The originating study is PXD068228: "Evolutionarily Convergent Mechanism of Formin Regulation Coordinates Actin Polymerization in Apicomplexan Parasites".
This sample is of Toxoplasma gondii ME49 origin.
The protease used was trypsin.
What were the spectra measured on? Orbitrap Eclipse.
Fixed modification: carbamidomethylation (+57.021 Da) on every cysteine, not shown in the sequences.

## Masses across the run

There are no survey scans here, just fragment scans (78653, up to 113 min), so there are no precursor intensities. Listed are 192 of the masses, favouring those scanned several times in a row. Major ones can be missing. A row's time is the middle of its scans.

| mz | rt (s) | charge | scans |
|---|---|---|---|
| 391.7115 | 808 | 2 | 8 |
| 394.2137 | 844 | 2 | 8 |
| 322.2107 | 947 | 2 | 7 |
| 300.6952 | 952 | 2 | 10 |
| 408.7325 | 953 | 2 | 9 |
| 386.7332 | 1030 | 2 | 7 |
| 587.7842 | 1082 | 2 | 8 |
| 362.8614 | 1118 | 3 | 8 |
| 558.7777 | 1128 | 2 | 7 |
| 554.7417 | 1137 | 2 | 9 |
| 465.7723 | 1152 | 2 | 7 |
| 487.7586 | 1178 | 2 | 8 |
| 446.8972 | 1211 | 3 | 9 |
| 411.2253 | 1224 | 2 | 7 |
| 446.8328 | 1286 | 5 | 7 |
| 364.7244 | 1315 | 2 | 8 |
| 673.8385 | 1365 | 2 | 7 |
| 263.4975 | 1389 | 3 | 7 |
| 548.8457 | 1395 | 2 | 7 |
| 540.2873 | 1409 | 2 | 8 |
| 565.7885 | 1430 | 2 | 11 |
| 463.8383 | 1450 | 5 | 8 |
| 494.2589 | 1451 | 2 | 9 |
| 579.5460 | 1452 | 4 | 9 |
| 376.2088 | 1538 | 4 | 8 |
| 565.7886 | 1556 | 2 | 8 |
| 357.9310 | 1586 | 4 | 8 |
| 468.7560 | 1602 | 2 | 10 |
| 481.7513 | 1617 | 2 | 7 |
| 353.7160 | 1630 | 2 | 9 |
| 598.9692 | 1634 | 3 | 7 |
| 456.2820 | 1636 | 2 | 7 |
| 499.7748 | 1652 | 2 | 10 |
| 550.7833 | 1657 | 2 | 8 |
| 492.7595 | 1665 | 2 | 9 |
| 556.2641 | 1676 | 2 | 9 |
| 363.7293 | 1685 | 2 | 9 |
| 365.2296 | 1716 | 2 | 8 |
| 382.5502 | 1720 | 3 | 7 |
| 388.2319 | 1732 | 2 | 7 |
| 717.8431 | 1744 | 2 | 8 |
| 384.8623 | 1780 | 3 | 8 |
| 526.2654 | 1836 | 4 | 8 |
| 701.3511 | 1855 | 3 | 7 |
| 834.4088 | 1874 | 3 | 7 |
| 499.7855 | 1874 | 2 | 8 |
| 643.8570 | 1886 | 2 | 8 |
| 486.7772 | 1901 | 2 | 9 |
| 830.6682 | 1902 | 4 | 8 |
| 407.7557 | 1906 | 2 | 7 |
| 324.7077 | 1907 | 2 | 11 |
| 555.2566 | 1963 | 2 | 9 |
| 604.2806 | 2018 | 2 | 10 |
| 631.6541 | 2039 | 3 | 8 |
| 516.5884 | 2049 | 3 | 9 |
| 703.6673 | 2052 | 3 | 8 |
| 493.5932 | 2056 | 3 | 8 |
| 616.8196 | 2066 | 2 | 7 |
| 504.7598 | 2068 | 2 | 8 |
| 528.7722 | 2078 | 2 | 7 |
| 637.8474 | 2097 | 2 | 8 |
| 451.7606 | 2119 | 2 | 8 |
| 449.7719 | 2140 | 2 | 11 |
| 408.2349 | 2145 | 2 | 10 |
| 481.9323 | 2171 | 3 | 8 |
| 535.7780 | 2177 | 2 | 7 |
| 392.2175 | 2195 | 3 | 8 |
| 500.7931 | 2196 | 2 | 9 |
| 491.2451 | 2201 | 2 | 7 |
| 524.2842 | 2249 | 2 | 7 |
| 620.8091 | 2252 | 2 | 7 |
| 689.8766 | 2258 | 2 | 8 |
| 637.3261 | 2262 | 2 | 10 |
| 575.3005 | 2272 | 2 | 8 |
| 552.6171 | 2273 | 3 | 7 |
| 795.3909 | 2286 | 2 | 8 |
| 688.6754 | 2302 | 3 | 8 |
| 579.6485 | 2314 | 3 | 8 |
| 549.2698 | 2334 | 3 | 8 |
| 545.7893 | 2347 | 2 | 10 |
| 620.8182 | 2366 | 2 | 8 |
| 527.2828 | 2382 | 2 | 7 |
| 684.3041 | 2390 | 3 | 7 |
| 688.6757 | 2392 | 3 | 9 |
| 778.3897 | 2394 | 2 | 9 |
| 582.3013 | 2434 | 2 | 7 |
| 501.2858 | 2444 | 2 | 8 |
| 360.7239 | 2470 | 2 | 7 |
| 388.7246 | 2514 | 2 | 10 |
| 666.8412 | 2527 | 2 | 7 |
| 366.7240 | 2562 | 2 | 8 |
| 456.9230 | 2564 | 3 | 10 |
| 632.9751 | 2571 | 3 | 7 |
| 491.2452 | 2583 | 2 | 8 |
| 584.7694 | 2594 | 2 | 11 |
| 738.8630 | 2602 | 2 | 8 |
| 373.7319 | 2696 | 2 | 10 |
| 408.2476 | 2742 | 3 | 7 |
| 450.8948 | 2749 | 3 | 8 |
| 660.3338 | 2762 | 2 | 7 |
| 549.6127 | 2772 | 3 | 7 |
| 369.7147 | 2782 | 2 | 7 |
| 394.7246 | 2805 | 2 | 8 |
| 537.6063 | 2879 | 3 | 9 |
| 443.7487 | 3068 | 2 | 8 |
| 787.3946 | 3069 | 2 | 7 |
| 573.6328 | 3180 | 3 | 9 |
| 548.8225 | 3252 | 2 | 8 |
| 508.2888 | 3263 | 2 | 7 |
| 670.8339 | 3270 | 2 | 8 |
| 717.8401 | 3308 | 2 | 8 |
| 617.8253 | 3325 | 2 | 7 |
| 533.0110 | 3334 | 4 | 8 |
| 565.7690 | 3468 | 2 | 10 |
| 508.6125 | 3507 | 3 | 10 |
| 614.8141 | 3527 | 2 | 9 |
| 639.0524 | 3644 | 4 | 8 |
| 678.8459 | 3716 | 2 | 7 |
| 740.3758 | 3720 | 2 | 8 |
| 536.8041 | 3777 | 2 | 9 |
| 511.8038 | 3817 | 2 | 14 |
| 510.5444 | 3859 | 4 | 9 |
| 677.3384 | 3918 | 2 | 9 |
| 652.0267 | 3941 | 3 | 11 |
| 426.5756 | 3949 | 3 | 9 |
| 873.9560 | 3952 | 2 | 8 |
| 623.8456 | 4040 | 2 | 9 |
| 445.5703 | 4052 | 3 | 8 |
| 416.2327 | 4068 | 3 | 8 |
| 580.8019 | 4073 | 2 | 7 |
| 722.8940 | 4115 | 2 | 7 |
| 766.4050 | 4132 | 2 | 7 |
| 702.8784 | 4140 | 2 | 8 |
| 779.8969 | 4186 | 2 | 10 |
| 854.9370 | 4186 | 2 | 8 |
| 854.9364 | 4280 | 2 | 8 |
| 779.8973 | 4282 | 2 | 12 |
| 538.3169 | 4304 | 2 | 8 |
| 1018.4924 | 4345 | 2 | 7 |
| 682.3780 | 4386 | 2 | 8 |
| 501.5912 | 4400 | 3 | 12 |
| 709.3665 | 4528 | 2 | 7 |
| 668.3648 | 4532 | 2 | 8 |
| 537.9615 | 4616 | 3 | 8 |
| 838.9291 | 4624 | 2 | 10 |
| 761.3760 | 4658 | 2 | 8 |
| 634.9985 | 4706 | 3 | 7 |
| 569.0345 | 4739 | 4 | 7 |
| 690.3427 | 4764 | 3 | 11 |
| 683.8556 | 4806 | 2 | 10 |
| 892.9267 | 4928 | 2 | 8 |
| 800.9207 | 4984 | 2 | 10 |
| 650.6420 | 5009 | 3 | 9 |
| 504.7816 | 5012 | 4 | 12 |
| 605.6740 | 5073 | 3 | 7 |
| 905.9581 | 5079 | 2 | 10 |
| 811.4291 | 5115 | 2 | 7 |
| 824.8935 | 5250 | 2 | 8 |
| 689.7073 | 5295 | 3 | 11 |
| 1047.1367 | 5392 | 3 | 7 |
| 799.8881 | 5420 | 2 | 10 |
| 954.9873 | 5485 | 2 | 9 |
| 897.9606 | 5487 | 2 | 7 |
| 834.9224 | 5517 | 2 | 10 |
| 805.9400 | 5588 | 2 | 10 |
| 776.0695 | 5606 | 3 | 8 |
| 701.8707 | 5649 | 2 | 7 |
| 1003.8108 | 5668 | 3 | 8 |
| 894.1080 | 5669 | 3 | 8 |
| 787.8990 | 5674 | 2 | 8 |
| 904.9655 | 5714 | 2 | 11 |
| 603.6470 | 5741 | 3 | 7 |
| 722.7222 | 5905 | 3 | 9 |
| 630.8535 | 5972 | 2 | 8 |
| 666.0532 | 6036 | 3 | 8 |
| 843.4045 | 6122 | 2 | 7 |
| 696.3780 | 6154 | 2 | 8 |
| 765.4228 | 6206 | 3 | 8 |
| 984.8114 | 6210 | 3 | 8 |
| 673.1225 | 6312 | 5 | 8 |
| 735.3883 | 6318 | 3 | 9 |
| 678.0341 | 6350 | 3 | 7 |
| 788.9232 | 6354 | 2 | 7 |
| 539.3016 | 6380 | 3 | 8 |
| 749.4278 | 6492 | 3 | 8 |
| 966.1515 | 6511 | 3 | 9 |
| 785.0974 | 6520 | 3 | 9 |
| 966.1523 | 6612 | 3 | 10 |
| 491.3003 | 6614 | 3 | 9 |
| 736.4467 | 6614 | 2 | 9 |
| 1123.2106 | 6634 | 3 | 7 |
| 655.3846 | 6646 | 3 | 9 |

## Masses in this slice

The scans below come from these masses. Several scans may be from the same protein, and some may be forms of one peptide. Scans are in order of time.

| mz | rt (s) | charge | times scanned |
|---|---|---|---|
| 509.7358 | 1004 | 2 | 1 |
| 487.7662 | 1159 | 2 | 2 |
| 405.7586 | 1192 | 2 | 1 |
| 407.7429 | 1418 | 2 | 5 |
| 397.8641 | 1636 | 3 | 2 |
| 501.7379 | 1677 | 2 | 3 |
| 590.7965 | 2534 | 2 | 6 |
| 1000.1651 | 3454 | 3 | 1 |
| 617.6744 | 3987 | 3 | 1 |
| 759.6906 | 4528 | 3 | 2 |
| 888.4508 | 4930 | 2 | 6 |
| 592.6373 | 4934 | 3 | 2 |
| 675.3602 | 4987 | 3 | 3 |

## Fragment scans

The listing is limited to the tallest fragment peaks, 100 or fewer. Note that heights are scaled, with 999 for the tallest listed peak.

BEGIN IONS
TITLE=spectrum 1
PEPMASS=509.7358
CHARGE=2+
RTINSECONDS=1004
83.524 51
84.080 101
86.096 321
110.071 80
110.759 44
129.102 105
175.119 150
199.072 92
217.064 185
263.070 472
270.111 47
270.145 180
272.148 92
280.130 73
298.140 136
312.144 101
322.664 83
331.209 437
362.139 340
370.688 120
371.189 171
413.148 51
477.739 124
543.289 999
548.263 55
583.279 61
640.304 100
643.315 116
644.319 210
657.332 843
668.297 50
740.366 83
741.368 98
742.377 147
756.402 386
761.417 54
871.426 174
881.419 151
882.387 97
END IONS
Candidate peptides:
- M[Oxidation]DVNPDGVR, confident
Fragment ions: 543.289 -> y5, 657.332 -> y6, 263.070 -> b2, 331.209 -> y3, 756.402 -> y7, 362.139 -> b3, 871.426 -> y8, 175.119 -> y1, 298.140 -> b3-CH4SO, 477.739 -> parent-CH4SO++, 640.304 -> y6-NH3, 272.148 -> y5++, 199.072 -> b2-CH4SO, 270.111 -> internal-PDG

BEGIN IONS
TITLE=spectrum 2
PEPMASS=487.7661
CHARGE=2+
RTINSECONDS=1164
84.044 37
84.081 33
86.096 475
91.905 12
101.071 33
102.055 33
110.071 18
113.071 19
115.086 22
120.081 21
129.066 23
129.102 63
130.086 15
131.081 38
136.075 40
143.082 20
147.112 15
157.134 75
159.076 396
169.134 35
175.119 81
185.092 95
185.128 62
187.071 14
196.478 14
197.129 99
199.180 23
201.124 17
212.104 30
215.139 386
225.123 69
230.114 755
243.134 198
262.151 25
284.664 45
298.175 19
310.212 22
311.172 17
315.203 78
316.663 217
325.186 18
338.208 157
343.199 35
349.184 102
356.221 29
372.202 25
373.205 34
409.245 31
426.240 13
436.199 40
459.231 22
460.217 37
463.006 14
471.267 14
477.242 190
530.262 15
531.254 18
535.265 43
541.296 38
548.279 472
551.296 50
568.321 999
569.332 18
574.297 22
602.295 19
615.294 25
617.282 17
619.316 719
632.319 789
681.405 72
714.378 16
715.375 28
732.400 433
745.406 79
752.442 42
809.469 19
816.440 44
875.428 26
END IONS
Candidate peptides:
- ELLAAQSSR, confident
Fragment ions: 619.316 -> y6, 86.096 -> imm. L/I, 548.279 -> y5, 732.400 -> y7, 215.139 -> a2, 243.134 -> b2, 477.242 -> y4, 338.208 -> b3-H2O, 349.184 -> y3, 175.119 -> y1, 157.134 -> internal-LA-CO, 225.123 -> b2-H2O, 185.128 -> internal-LA, 84.044 -> imm. E-H2O, 460.217 -> y4-NH3, 101.071 -> imm. Q, 102.055 -> a1, 409.245 -> b4-H2O, 356.221 -> b3, 715.375 -> y7-NH3, 262.151 -> y2, 115.086 -> internal-AA-CO, 459.231 -> y4-H2O, 143.082 -> internal-AA, 602.295 -> y6-NH3, 531.254 -> y5-NH3
Another precursor seems to contribute: TGALPVNM[Oxidation]R/2 at m/z 487.76, with 159.076 -> b2, 230.114 -> b3, 343.199 -> b4, 436.199 -> y3, 535.265 -> y4, 632.319 -> y5, 745.406 -> y6, 816.440 -> y7

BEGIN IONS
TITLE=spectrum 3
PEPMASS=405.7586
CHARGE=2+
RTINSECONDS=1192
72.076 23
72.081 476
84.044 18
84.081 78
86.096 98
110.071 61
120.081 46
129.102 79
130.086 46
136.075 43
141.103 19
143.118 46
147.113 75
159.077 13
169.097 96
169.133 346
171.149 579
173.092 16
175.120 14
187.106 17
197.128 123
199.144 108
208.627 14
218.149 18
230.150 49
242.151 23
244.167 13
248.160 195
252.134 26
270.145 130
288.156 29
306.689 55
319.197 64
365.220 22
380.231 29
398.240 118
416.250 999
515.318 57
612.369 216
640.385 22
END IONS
Candidate peptides:
- VVPVPATK, confident
Fragment ions: 416.250 -> y4, 171.149 -> a2, 72.081 -> imm. V, 169.133 -> internal-VP-CO, 612.369 -> y6, 248.160 -> y2, 270.145 -> internal-PAT, 197.128 -> internal-VP, 398.240 -> y4-H2O, 199.144 -> b2, 169.097 -> internal-PA, 129.102 -> y1-H2O, 84.081 -> imm. K-NH3, 147.113 -> y1, 319.197 -> y3, 515.318 -> y5, 306.689 -> y6++, 230.150 -> y2-H2O, 130.086 -> y1-NH3, 252.134 -> internal-PAT-H2O, 365.220 -> internal-PVPA, 141.103 -> internal-PA-CO, 173.092 -> internal-AT, 208.627 -> y4++

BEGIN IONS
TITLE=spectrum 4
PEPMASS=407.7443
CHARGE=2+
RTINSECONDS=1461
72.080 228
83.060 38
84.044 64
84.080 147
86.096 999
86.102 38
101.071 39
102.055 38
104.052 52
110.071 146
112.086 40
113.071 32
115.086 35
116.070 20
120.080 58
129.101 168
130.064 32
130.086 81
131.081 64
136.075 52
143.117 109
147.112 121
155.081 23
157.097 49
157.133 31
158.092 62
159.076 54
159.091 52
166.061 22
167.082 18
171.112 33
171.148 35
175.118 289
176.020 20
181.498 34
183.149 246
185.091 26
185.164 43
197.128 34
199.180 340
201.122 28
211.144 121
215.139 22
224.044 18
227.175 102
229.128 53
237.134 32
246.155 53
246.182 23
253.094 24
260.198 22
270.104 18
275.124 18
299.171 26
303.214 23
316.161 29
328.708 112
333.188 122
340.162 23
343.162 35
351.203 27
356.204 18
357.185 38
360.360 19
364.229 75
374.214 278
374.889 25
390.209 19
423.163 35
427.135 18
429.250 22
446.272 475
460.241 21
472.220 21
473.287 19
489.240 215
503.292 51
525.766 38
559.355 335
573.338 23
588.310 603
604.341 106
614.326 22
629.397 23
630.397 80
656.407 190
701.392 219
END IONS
Candidate peptides:
- LLVDQAR, confident
Fragment ions: 86.096 -> imm. L/I, 588.310 -> y5, 199.180 -> a2, 175.118 -> y1, 374.214 -> y3, 72.080 -> imm. V, 701.392 -> y6, 489.240 -> y4, 227.175 -> b2, 84.044 -> imm. Q-NH3, 158.092 -> y1-NH3, 246.155 -> y2, 229.128 -> y2-NH3, 112.086 -> imm. R-NH3, 101.071 -> imm. Q, 357.185 -> y3-NH3, 343.162 -> internal-VDQ, 351.203 -> y6++, 356.204 -> y3-H2O

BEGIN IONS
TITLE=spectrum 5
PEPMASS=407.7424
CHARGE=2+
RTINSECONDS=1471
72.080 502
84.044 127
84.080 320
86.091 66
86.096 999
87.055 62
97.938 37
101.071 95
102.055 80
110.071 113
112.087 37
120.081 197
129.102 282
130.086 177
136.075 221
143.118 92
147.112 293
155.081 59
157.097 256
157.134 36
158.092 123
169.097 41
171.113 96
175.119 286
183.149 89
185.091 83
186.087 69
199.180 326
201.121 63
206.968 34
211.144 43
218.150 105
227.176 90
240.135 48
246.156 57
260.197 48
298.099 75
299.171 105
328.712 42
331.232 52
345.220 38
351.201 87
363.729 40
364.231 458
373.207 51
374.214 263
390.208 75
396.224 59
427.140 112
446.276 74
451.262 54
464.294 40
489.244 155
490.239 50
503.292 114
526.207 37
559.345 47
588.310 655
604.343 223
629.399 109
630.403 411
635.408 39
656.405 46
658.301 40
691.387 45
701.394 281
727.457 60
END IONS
Same precursor as scan 4 and at about the same time. The peaks in common include that scan's b2, y1, y2, y3, y4, y5, y6 and y6++.
Candidate peptides:
- LLVDQAR, confident
Fragment ions: 86.096 -> imm. L/I, 588.310 -> y5, 72.080 -> imm. V, 199.180 -> a2, 175.119 -> y1, 701.394 -> y6, 374.214 -> y3, 489.244 -> y4, 84.044 -> imm. Q-NH3, 158.092 -> y1-NH3, 101.071 -> imm. Q, 227.176 -> b2, 351.201 -> y6++, 246.156 -> y2, 112.087 -> imm. R-NH3

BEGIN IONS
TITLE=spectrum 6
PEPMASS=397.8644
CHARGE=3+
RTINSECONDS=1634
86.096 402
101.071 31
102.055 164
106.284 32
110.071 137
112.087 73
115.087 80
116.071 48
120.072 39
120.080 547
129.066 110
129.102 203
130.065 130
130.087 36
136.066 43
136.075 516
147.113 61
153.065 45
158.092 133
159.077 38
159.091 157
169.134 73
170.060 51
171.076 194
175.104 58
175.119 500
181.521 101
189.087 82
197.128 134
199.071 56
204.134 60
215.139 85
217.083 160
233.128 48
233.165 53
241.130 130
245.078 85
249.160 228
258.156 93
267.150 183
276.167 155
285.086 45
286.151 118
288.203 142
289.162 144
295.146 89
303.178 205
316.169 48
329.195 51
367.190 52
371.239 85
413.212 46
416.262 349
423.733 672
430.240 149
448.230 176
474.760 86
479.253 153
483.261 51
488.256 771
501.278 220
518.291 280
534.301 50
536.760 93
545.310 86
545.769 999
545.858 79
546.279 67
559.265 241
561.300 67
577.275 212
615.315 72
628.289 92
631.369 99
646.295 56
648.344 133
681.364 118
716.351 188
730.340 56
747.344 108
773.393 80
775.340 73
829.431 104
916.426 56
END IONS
Candidate peptides:
- TDELRESWR, confident
Fragment ions: 545.769 -> y8++, 488.256 -> y7++, 423.733 -> y6++, 175.119 -> y1, 86.096 -> imm. L/I, 559.265 -> y4-H2O, 577.275 -> y4, 716.351 -> y5-NH3, 448.230 -> y3, 102.055 -> imm. E, 217.083 -> b2, 159.091 -> imm. W, 479.253 -> y7-H2O++, 158.092 -> y1-NH3, 286.151 -> internal-RE, 829.431 -> y6-NH3, 536.760 -> y8-H2O++, 258.156 -> internal-RE-CO, 245.078 -> internal-DE, 189.087 -> a2, 112.087 -> imm. R-NH3, 615.315 -> b5, 199.071 -> b2-H2O, 367.190 -> y5++

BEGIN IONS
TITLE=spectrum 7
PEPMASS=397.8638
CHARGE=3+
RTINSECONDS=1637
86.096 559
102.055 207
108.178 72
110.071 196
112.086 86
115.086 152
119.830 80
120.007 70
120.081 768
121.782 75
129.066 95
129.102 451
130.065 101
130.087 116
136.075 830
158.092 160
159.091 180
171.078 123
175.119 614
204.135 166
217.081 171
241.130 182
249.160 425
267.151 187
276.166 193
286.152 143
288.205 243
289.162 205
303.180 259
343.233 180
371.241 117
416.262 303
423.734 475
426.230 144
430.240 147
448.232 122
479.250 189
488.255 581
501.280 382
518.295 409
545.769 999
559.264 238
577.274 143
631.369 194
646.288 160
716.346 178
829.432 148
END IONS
Same precursor as scan 6 and at about the same time. Recurring here: that scan's b2, y1, y3, y4, y6++, y7++ and y8++.
Candidate peptides:
- TDELRESWR, confident
Fragment ions: 545.769 -> y8++, 175.119 -> y1, 488.255 -> y7++, 86.096 -> imm. L/I, 423.734 -> y6++, 559.264 -> y4-H2O, 102.055 -> imm. E, 479.250 -> y7-H2O++, 159.091 -> imm. W, 716.346 -> y5-NH3, 217.081 -> b2, 158.092 -> y1-NH3, 829.432 -> y6-NH3, 577.274 -> y4, 448.232 -> y3, 112.086 -> imm. R-NH3

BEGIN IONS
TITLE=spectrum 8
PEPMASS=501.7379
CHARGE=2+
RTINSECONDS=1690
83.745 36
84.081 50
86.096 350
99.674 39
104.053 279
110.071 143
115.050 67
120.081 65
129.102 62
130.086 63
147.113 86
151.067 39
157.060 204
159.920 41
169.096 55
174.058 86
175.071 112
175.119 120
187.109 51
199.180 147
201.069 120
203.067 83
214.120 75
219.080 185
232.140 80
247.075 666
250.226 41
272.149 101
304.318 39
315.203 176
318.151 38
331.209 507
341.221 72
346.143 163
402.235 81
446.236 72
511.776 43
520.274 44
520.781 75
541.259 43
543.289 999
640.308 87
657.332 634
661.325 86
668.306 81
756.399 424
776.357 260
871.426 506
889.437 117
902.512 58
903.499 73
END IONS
Against scan 1, this peptide measures about 16.00 Da lighter. Recurring here: scan 1's y1, y3, y5, y5++, y6, y7 and y8. Moved by the same mass: that scan's b2 to 247.075, b3 to 346.143.
Candidate peptides:
- MDVNPDGVR, confident
Fragment ions: 543.289 -> y5, 247.075 -> b2, 657.332 -> y6, 331.209 -> y3, 871.426 -> y8, 756.399 -> y7, 104.053 -> imm. M, 219.080 -> a2, 346.143 -> b3, 175.119 -> y1, 272.149 -> y5++, 640.308 -> y6-NH3, 214.120 -> internal-VN, 446.236 -> y4, 318.151 -> a3

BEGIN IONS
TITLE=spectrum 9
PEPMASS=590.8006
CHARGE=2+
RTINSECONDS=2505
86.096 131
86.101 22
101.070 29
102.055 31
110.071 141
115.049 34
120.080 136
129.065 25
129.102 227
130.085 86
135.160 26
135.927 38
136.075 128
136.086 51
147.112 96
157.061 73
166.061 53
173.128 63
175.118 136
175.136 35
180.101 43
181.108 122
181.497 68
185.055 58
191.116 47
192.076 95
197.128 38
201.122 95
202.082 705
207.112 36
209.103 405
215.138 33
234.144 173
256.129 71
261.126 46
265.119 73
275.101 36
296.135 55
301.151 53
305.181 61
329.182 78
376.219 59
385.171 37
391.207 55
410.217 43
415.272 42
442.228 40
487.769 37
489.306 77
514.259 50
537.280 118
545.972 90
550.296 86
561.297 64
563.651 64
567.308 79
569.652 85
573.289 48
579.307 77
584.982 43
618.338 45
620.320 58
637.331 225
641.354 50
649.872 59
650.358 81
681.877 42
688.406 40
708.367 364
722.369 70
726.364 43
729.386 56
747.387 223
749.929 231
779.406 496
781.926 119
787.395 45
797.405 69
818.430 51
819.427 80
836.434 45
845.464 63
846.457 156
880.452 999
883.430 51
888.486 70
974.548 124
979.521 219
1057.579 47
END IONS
Candidate peptides:
- SNVTAASFVER, confident
Fragment ions: 880.452 -> y8, 202.082 -> b2, 779.406 -> y7, 708.367 -> y6, 637.331 -> y5, 979.521 -> y9, 120.080 -> imm. F, 175.118 -> y1, 550.296 -> y4, 185.055 -> b2-NH3, 301.151 -> b3, 385.171 -> b4-NH3, 102.055 -> imm. E

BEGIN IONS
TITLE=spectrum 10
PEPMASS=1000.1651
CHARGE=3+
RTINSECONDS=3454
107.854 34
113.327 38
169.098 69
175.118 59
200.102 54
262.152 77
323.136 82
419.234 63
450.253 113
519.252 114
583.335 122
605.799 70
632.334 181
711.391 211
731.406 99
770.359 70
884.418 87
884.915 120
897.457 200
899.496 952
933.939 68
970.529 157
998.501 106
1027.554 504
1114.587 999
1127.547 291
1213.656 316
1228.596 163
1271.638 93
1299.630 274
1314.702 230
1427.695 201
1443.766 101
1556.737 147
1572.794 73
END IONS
Candidate peptides:
- RQQGLQGETETAQEQTVSGAPAVLQESR, confident
Fragment ions: 1114.587 -> y11, 899.496 -> y8, 1027.554 -> y10, 1213.656 -> y12, 1127.547 -> b10, 1299.630 -> b12, 1314.702 -> y13, 711.391 -> b6, 1427.695 -> b13, 897.457 -> b8, 632.334 -> y5, 1228.596 -> b11, 970.529 -> y9, 1556.737 -> b14, 583.335 -> b5, 884.915 -> b16-NH3++, 519.252 -> y4, 450.253 -> y8++, 998.501 -> b9, 731.406 -> y6, 1271.638 -> a12, 884.418 -> b16-H2O++, 262.152 -> y2, 770.359 -> b14-NH3++, 605.799 -> b11-H2O++, 169.098 -> internal-AP, 175.118 -> y1, 200.102 -> internal-AQ

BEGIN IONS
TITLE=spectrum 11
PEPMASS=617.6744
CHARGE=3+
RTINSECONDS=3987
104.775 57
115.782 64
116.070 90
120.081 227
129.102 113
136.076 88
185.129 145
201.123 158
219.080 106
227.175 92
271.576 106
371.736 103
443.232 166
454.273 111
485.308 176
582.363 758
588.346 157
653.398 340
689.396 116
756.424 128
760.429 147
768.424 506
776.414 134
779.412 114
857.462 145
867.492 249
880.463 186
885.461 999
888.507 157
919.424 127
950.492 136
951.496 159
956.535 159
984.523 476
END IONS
Candidate peptides:
- AQRPVFGEVVDAPPQLK, fairly confident
Fragment ions: 885.461 -> b8, 582.363 -> y5, 768.424 -> y7, 984.523 -> b9, 653.398 -> y6, 867.492 -> y8, 120.081 -> imm. F, 485.308 -> y4, 443.232 -> b8++, 956.535 -> a9, 857.462 -> a8, 129.102 -> y1-H2O

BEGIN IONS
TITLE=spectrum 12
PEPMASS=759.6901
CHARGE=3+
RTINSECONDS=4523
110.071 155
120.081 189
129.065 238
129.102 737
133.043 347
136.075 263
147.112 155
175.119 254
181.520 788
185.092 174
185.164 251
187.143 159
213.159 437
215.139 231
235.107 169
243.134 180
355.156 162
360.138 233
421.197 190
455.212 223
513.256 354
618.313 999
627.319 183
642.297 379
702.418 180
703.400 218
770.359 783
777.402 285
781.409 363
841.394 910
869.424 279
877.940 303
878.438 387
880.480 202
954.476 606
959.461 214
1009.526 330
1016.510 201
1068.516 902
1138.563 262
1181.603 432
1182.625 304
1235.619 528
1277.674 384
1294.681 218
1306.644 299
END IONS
Candidate peptides:
- AGACYTTEELLNLAQESHNR, confident
Fragment ions: 841.394 -> y7, 1068.516 -> y9, 770.359 -> y6, 954.476 -> y8, 1181.603 -> y10, 878.438 -> y15++ isotope, 1277.674 -> y11-NH3, 642.297 -> y5, 513.256 -> y4, 133.043 -> imm. C(cam), 877.940 -> y15++, 869.424 -> y15-NH3++, 136.075 -> imm. Y, 175.119 -> y1, 129.065 -> b2, 360.138 -> b4, 215.139 -> internal-EL-CO, 1294.681 -> y11, 959.461 -> y16++, 421.197 -> y7++, 243.134 -> internal-EL, 110.071 -> imm. H

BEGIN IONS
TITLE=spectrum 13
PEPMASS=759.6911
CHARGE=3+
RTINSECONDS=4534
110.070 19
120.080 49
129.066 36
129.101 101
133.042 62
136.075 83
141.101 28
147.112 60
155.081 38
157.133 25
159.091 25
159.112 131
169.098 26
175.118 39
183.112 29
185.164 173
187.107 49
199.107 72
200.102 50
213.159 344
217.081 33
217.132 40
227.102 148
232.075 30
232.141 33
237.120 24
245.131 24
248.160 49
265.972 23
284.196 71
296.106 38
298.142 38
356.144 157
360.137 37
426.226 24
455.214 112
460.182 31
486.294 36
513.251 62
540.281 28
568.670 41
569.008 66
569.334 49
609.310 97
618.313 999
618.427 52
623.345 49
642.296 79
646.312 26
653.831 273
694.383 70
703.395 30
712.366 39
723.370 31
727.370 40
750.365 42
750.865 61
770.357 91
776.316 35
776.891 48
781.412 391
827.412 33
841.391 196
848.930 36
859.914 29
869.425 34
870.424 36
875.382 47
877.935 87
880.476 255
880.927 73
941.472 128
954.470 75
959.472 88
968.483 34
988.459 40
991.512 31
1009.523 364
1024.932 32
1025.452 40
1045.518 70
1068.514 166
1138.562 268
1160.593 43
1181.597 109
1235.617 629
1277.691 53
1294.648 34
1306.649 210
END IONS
Same precursor as scan 12 and at about the same time. Shared peaks include scan 12's y5, y6, y7, y8, y9, y10, y15++ and y16++.
Candidate peptides:
- AGACYTTEELLNLAQESHNR, confident
Fragment ions: 841.391 -> y7, 1068.514 -> y9, 1181.597 -> y10, 770.357 -> y6, 959.472 -> y16++, 877.935 -> y15++, 136.075 -> imm. Y, 642.296 -> y5, 954.470 -> y8, 513.251 -> y4, 133.042 -> imm. C(cam), 200.102 -> b3, 776.891 -> y13++, 175.118 -> y1, 712.366 -> y12++, 360.137 -> b4, 129.066 -> b2, 869.425 -> y15-NH3++, 827.412 -> y14++, 426.226 -> y3, 110.070 -> imm. H

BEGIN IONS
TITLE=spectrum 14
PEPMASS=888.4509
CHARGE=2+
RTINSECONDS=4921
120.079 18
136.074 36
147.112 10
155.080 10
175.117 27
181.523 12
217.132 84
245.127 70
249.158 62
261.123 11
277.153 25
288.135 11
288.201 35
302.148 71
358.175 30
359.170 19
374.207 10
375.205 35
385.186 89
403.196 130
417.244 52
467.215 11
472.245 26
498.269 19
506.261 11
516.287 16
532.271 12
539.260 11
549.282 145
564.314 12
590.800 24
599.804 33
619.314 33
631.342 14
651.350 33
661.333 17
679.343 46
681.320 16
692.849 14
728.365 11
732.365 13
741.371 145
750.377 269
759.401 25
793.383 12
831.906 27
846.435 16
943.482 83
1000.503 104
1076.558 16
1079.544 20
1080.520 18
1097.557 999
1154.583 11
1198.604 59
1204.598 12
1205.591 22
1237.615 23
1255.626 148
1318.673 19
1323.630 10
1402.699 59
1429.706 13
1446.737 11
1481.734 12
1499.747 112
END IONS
Candidate peptides:
- LYPFGTPGPSGAVDELR, confident
Fragment ions: 1097.557 -> y11, 750.377 -> y15++, 1255.626 -> y13, 549.282 -> y11++, 741.371 -> y15-H2O++, 403.196 -> internal-PFGT, 1499.747 -> y15, 1000.503 -> y10, 217.132 -> internal-PF-CO, 943.482 -> y9, 302.148 -> internal-PFG, 245.127 -> internal-PF, 249.158 -> a2, 1198.604 -> y12, 1402.699 -> y14, 417.244 -> y3, 679.343 -> b6, 136.074 -> imm. Y, 288.201 -> y2, 599.804 -> y12++, 619.314 -> y13-H2O++, 651.350 -> a6, 831.906 -> y16++, 175.117 -> y1, 472.245 -> y9++, 277.153 -> b2, 759.401 -> y7, 590.800 -> y12-H2O++, 1237.615 -> y13-H2O, 1079.544 -> y11-H2O, 120.079 -> imm. F, 661.333 -> b6-H2O, 846.435 -> y8, 692.849 -> y14-H2O++, 631.342 -> y5, 1481.734 -> y15-H2O, 532.271 -> y4, 261.123 -> internal-YP, 155.080 -> internal-PG, 374.207 -> b3

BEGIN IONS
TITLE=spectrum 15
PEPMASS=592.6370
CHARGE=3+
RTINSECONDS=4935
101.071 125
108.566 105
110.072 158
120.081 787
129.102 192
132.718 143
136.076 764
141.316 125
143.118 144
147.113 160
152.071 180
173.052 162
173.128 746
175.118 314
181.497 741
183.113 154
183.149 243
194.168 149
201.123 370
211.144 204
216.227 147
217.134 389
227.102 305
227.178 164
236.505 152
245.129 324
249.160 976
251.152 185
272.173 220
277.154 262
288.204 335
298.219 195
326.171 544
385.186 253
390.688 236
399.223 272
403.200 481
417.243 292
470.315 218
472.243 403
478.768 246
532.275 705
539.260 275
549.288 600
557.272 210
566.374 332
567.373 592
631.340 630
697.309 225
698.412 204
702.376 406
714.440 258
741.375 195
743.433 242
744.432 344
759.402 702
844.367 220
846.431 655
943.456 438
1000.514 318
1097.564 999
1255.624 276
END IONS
Same neutral mass as scan 14, in a different charge state and at about the same time. The peaks in common include scan 14's y5, y7, y8, y9++, y10, y11, y11++ and y13.
Candidate peptides:
- LYPFGTPGPSGAVDELR, confident
Fragment ions: 1097.564 -> y11, 249.160 -> a2, 120.081 -> imm. F, 136.076 -> imm. Y, 532.275 -> y4, 759.402 -> y7, 846.431 -> y8, 631.340 -> y5, 549.288 -> y11++, 403.200 -> internal-PFGT, 702.376 -> y6, 472.243 -> y9++, 217.134 -> internal-PF-CO, 288.204 -> y2, 245.129 -> internal-PF, 1000.514 -> y10, 175.118 -> y1, 417.243 -> y3, 1255.624 -> y13, 277.154 -> b2, 557.272 -> internal-PFGTPG, 741.375 -> y7-H2O

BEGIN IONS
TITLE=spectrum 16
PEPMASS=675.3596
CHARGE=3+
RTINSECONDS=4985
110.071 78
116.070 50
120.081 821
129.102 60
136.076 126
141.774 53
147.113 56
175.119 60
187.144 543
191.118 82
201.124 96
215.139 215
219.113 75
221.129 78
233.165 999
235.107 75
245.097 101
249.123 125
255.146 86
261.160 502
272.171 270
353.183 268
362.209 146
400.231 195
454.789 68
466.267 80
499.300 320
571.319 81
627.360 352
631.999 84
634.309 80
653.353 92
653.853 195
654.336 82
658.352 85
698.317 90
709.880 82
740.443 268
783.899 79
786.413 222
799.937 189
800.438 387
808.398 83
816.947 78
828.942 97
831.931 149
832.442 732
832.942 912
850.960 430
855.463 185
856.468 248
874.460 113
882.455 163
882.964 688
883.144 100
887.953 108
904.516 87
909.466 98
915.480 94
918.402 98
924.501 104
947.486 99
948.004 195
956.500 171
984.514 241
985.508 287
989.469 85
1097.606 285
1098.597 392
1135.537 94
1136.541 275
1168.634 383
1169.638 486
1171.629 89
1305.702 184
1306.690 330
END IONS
Candidate peptides:
- IFTPM[Oxidation]LHALEDLQVQPR, confident
Fragment ions: 233.165 -> a2, 120.081 -> imm. F, 261.160 -> b2, 1169.638 -> y10 isotope, 1168.634 -> y10, 627.360 -> y5, 499.300 -> y4, 1097.606 -> y9, 272.171 -> y2, 740.443 -> y6, 984.514 -> y8, 400.231 -> y3, 799.937 -> y14-CH4SO++, 855.463 -> y7, 1305.702 -> y11, 882.455 -> y15++, 831.931 -> y14++, 362.209 -> b3, 947.486 -> y16-NH3++, 909.466 -> b8-H2O, 653.353 -> y11++, 255.146 -> y2-NH3, 110.071 -> imm. H, 175.119 -> y1

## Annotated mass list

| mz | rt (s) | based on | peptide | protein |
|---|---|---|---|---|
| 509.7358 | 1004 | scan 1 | M[Oxidation]DVNPDGVR | Glucose-6-phosphate 1-dehydrogenase (A0A125YWK7) |
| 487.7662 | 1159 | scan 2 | ELLAAQSSR | Uncharacterized protein (A0A125YWM3) |
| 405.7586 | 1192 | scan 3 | VVPVPATK | Uncharacterized protein (A0A125YWM3) |
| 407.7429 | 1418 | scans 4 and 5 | LLVDQAR | Uncharacterized protein (S8F073) |
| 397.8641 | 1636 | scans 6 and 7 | TDELRESWR | Glucose-6-phosphate 1-dehydrogenase (A0A125YWK7) |
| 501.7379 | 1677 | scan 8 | MDVNPDGVR | Glucose-6-phosphate 1-dehydrogenase (A0A125YWK7) |
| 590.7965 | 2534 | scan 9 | SNVTAASFVER | Uncharacterized protein (A0A125YWM3) |
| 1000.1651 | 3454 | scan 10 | RQQGLQGETETAQEQTVSGAPAVLQESR | Uncharacterized protein (A0A125YWM3) |
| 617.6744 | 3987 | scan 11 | AQRPVFGEVVDAPPQLK | Uncharacterized protein (A0A125YWM3) |
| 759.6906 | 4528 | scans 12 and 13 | AGACYTTEELLNLAQESHNR | Uncharacterized protein (S8F073) |
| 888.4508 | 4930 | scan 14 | LYPFGTPGPSGAVDELR | Glucose-6-phosphate 1-dehydrogenase (A0A125YWK7) |
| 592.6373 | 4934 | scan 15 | LYPFGTPGPSGAVDELR | Glucose-6-phosphate 1-dehydrogenase (A0A125YWK7) |
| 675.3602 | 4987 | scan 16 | IFTPM[Oxidation]LHALEDLQVQPR | Glucose-6-phosphate 1-dehydrogenase (A0A125YWK7) |

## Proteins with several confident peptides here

- Scans 1, 6, 7, 8, 14, 15 and 16: 4 peptides of Glucose-6-phosphate 1-dehydrogenase (TGME49_294200, A0A125YWK7). These scans cover residues 455-463 and 486-528 of its 560 residues.
- Scans 2, 3, 9, 10 and 11: 5 peptides of Uncharacterized protein (TGME49_280518, A0A125YWM3). These scans cover residues 39-49, 135-162, 196-212 and 388-404 of its 523 residues.
- Scans 4, 5, 12 and 13: 2 peptides of Uncharacterized protein (TGME49_290650, S8F073). These scans cover residues 444-470 of its 686 residues.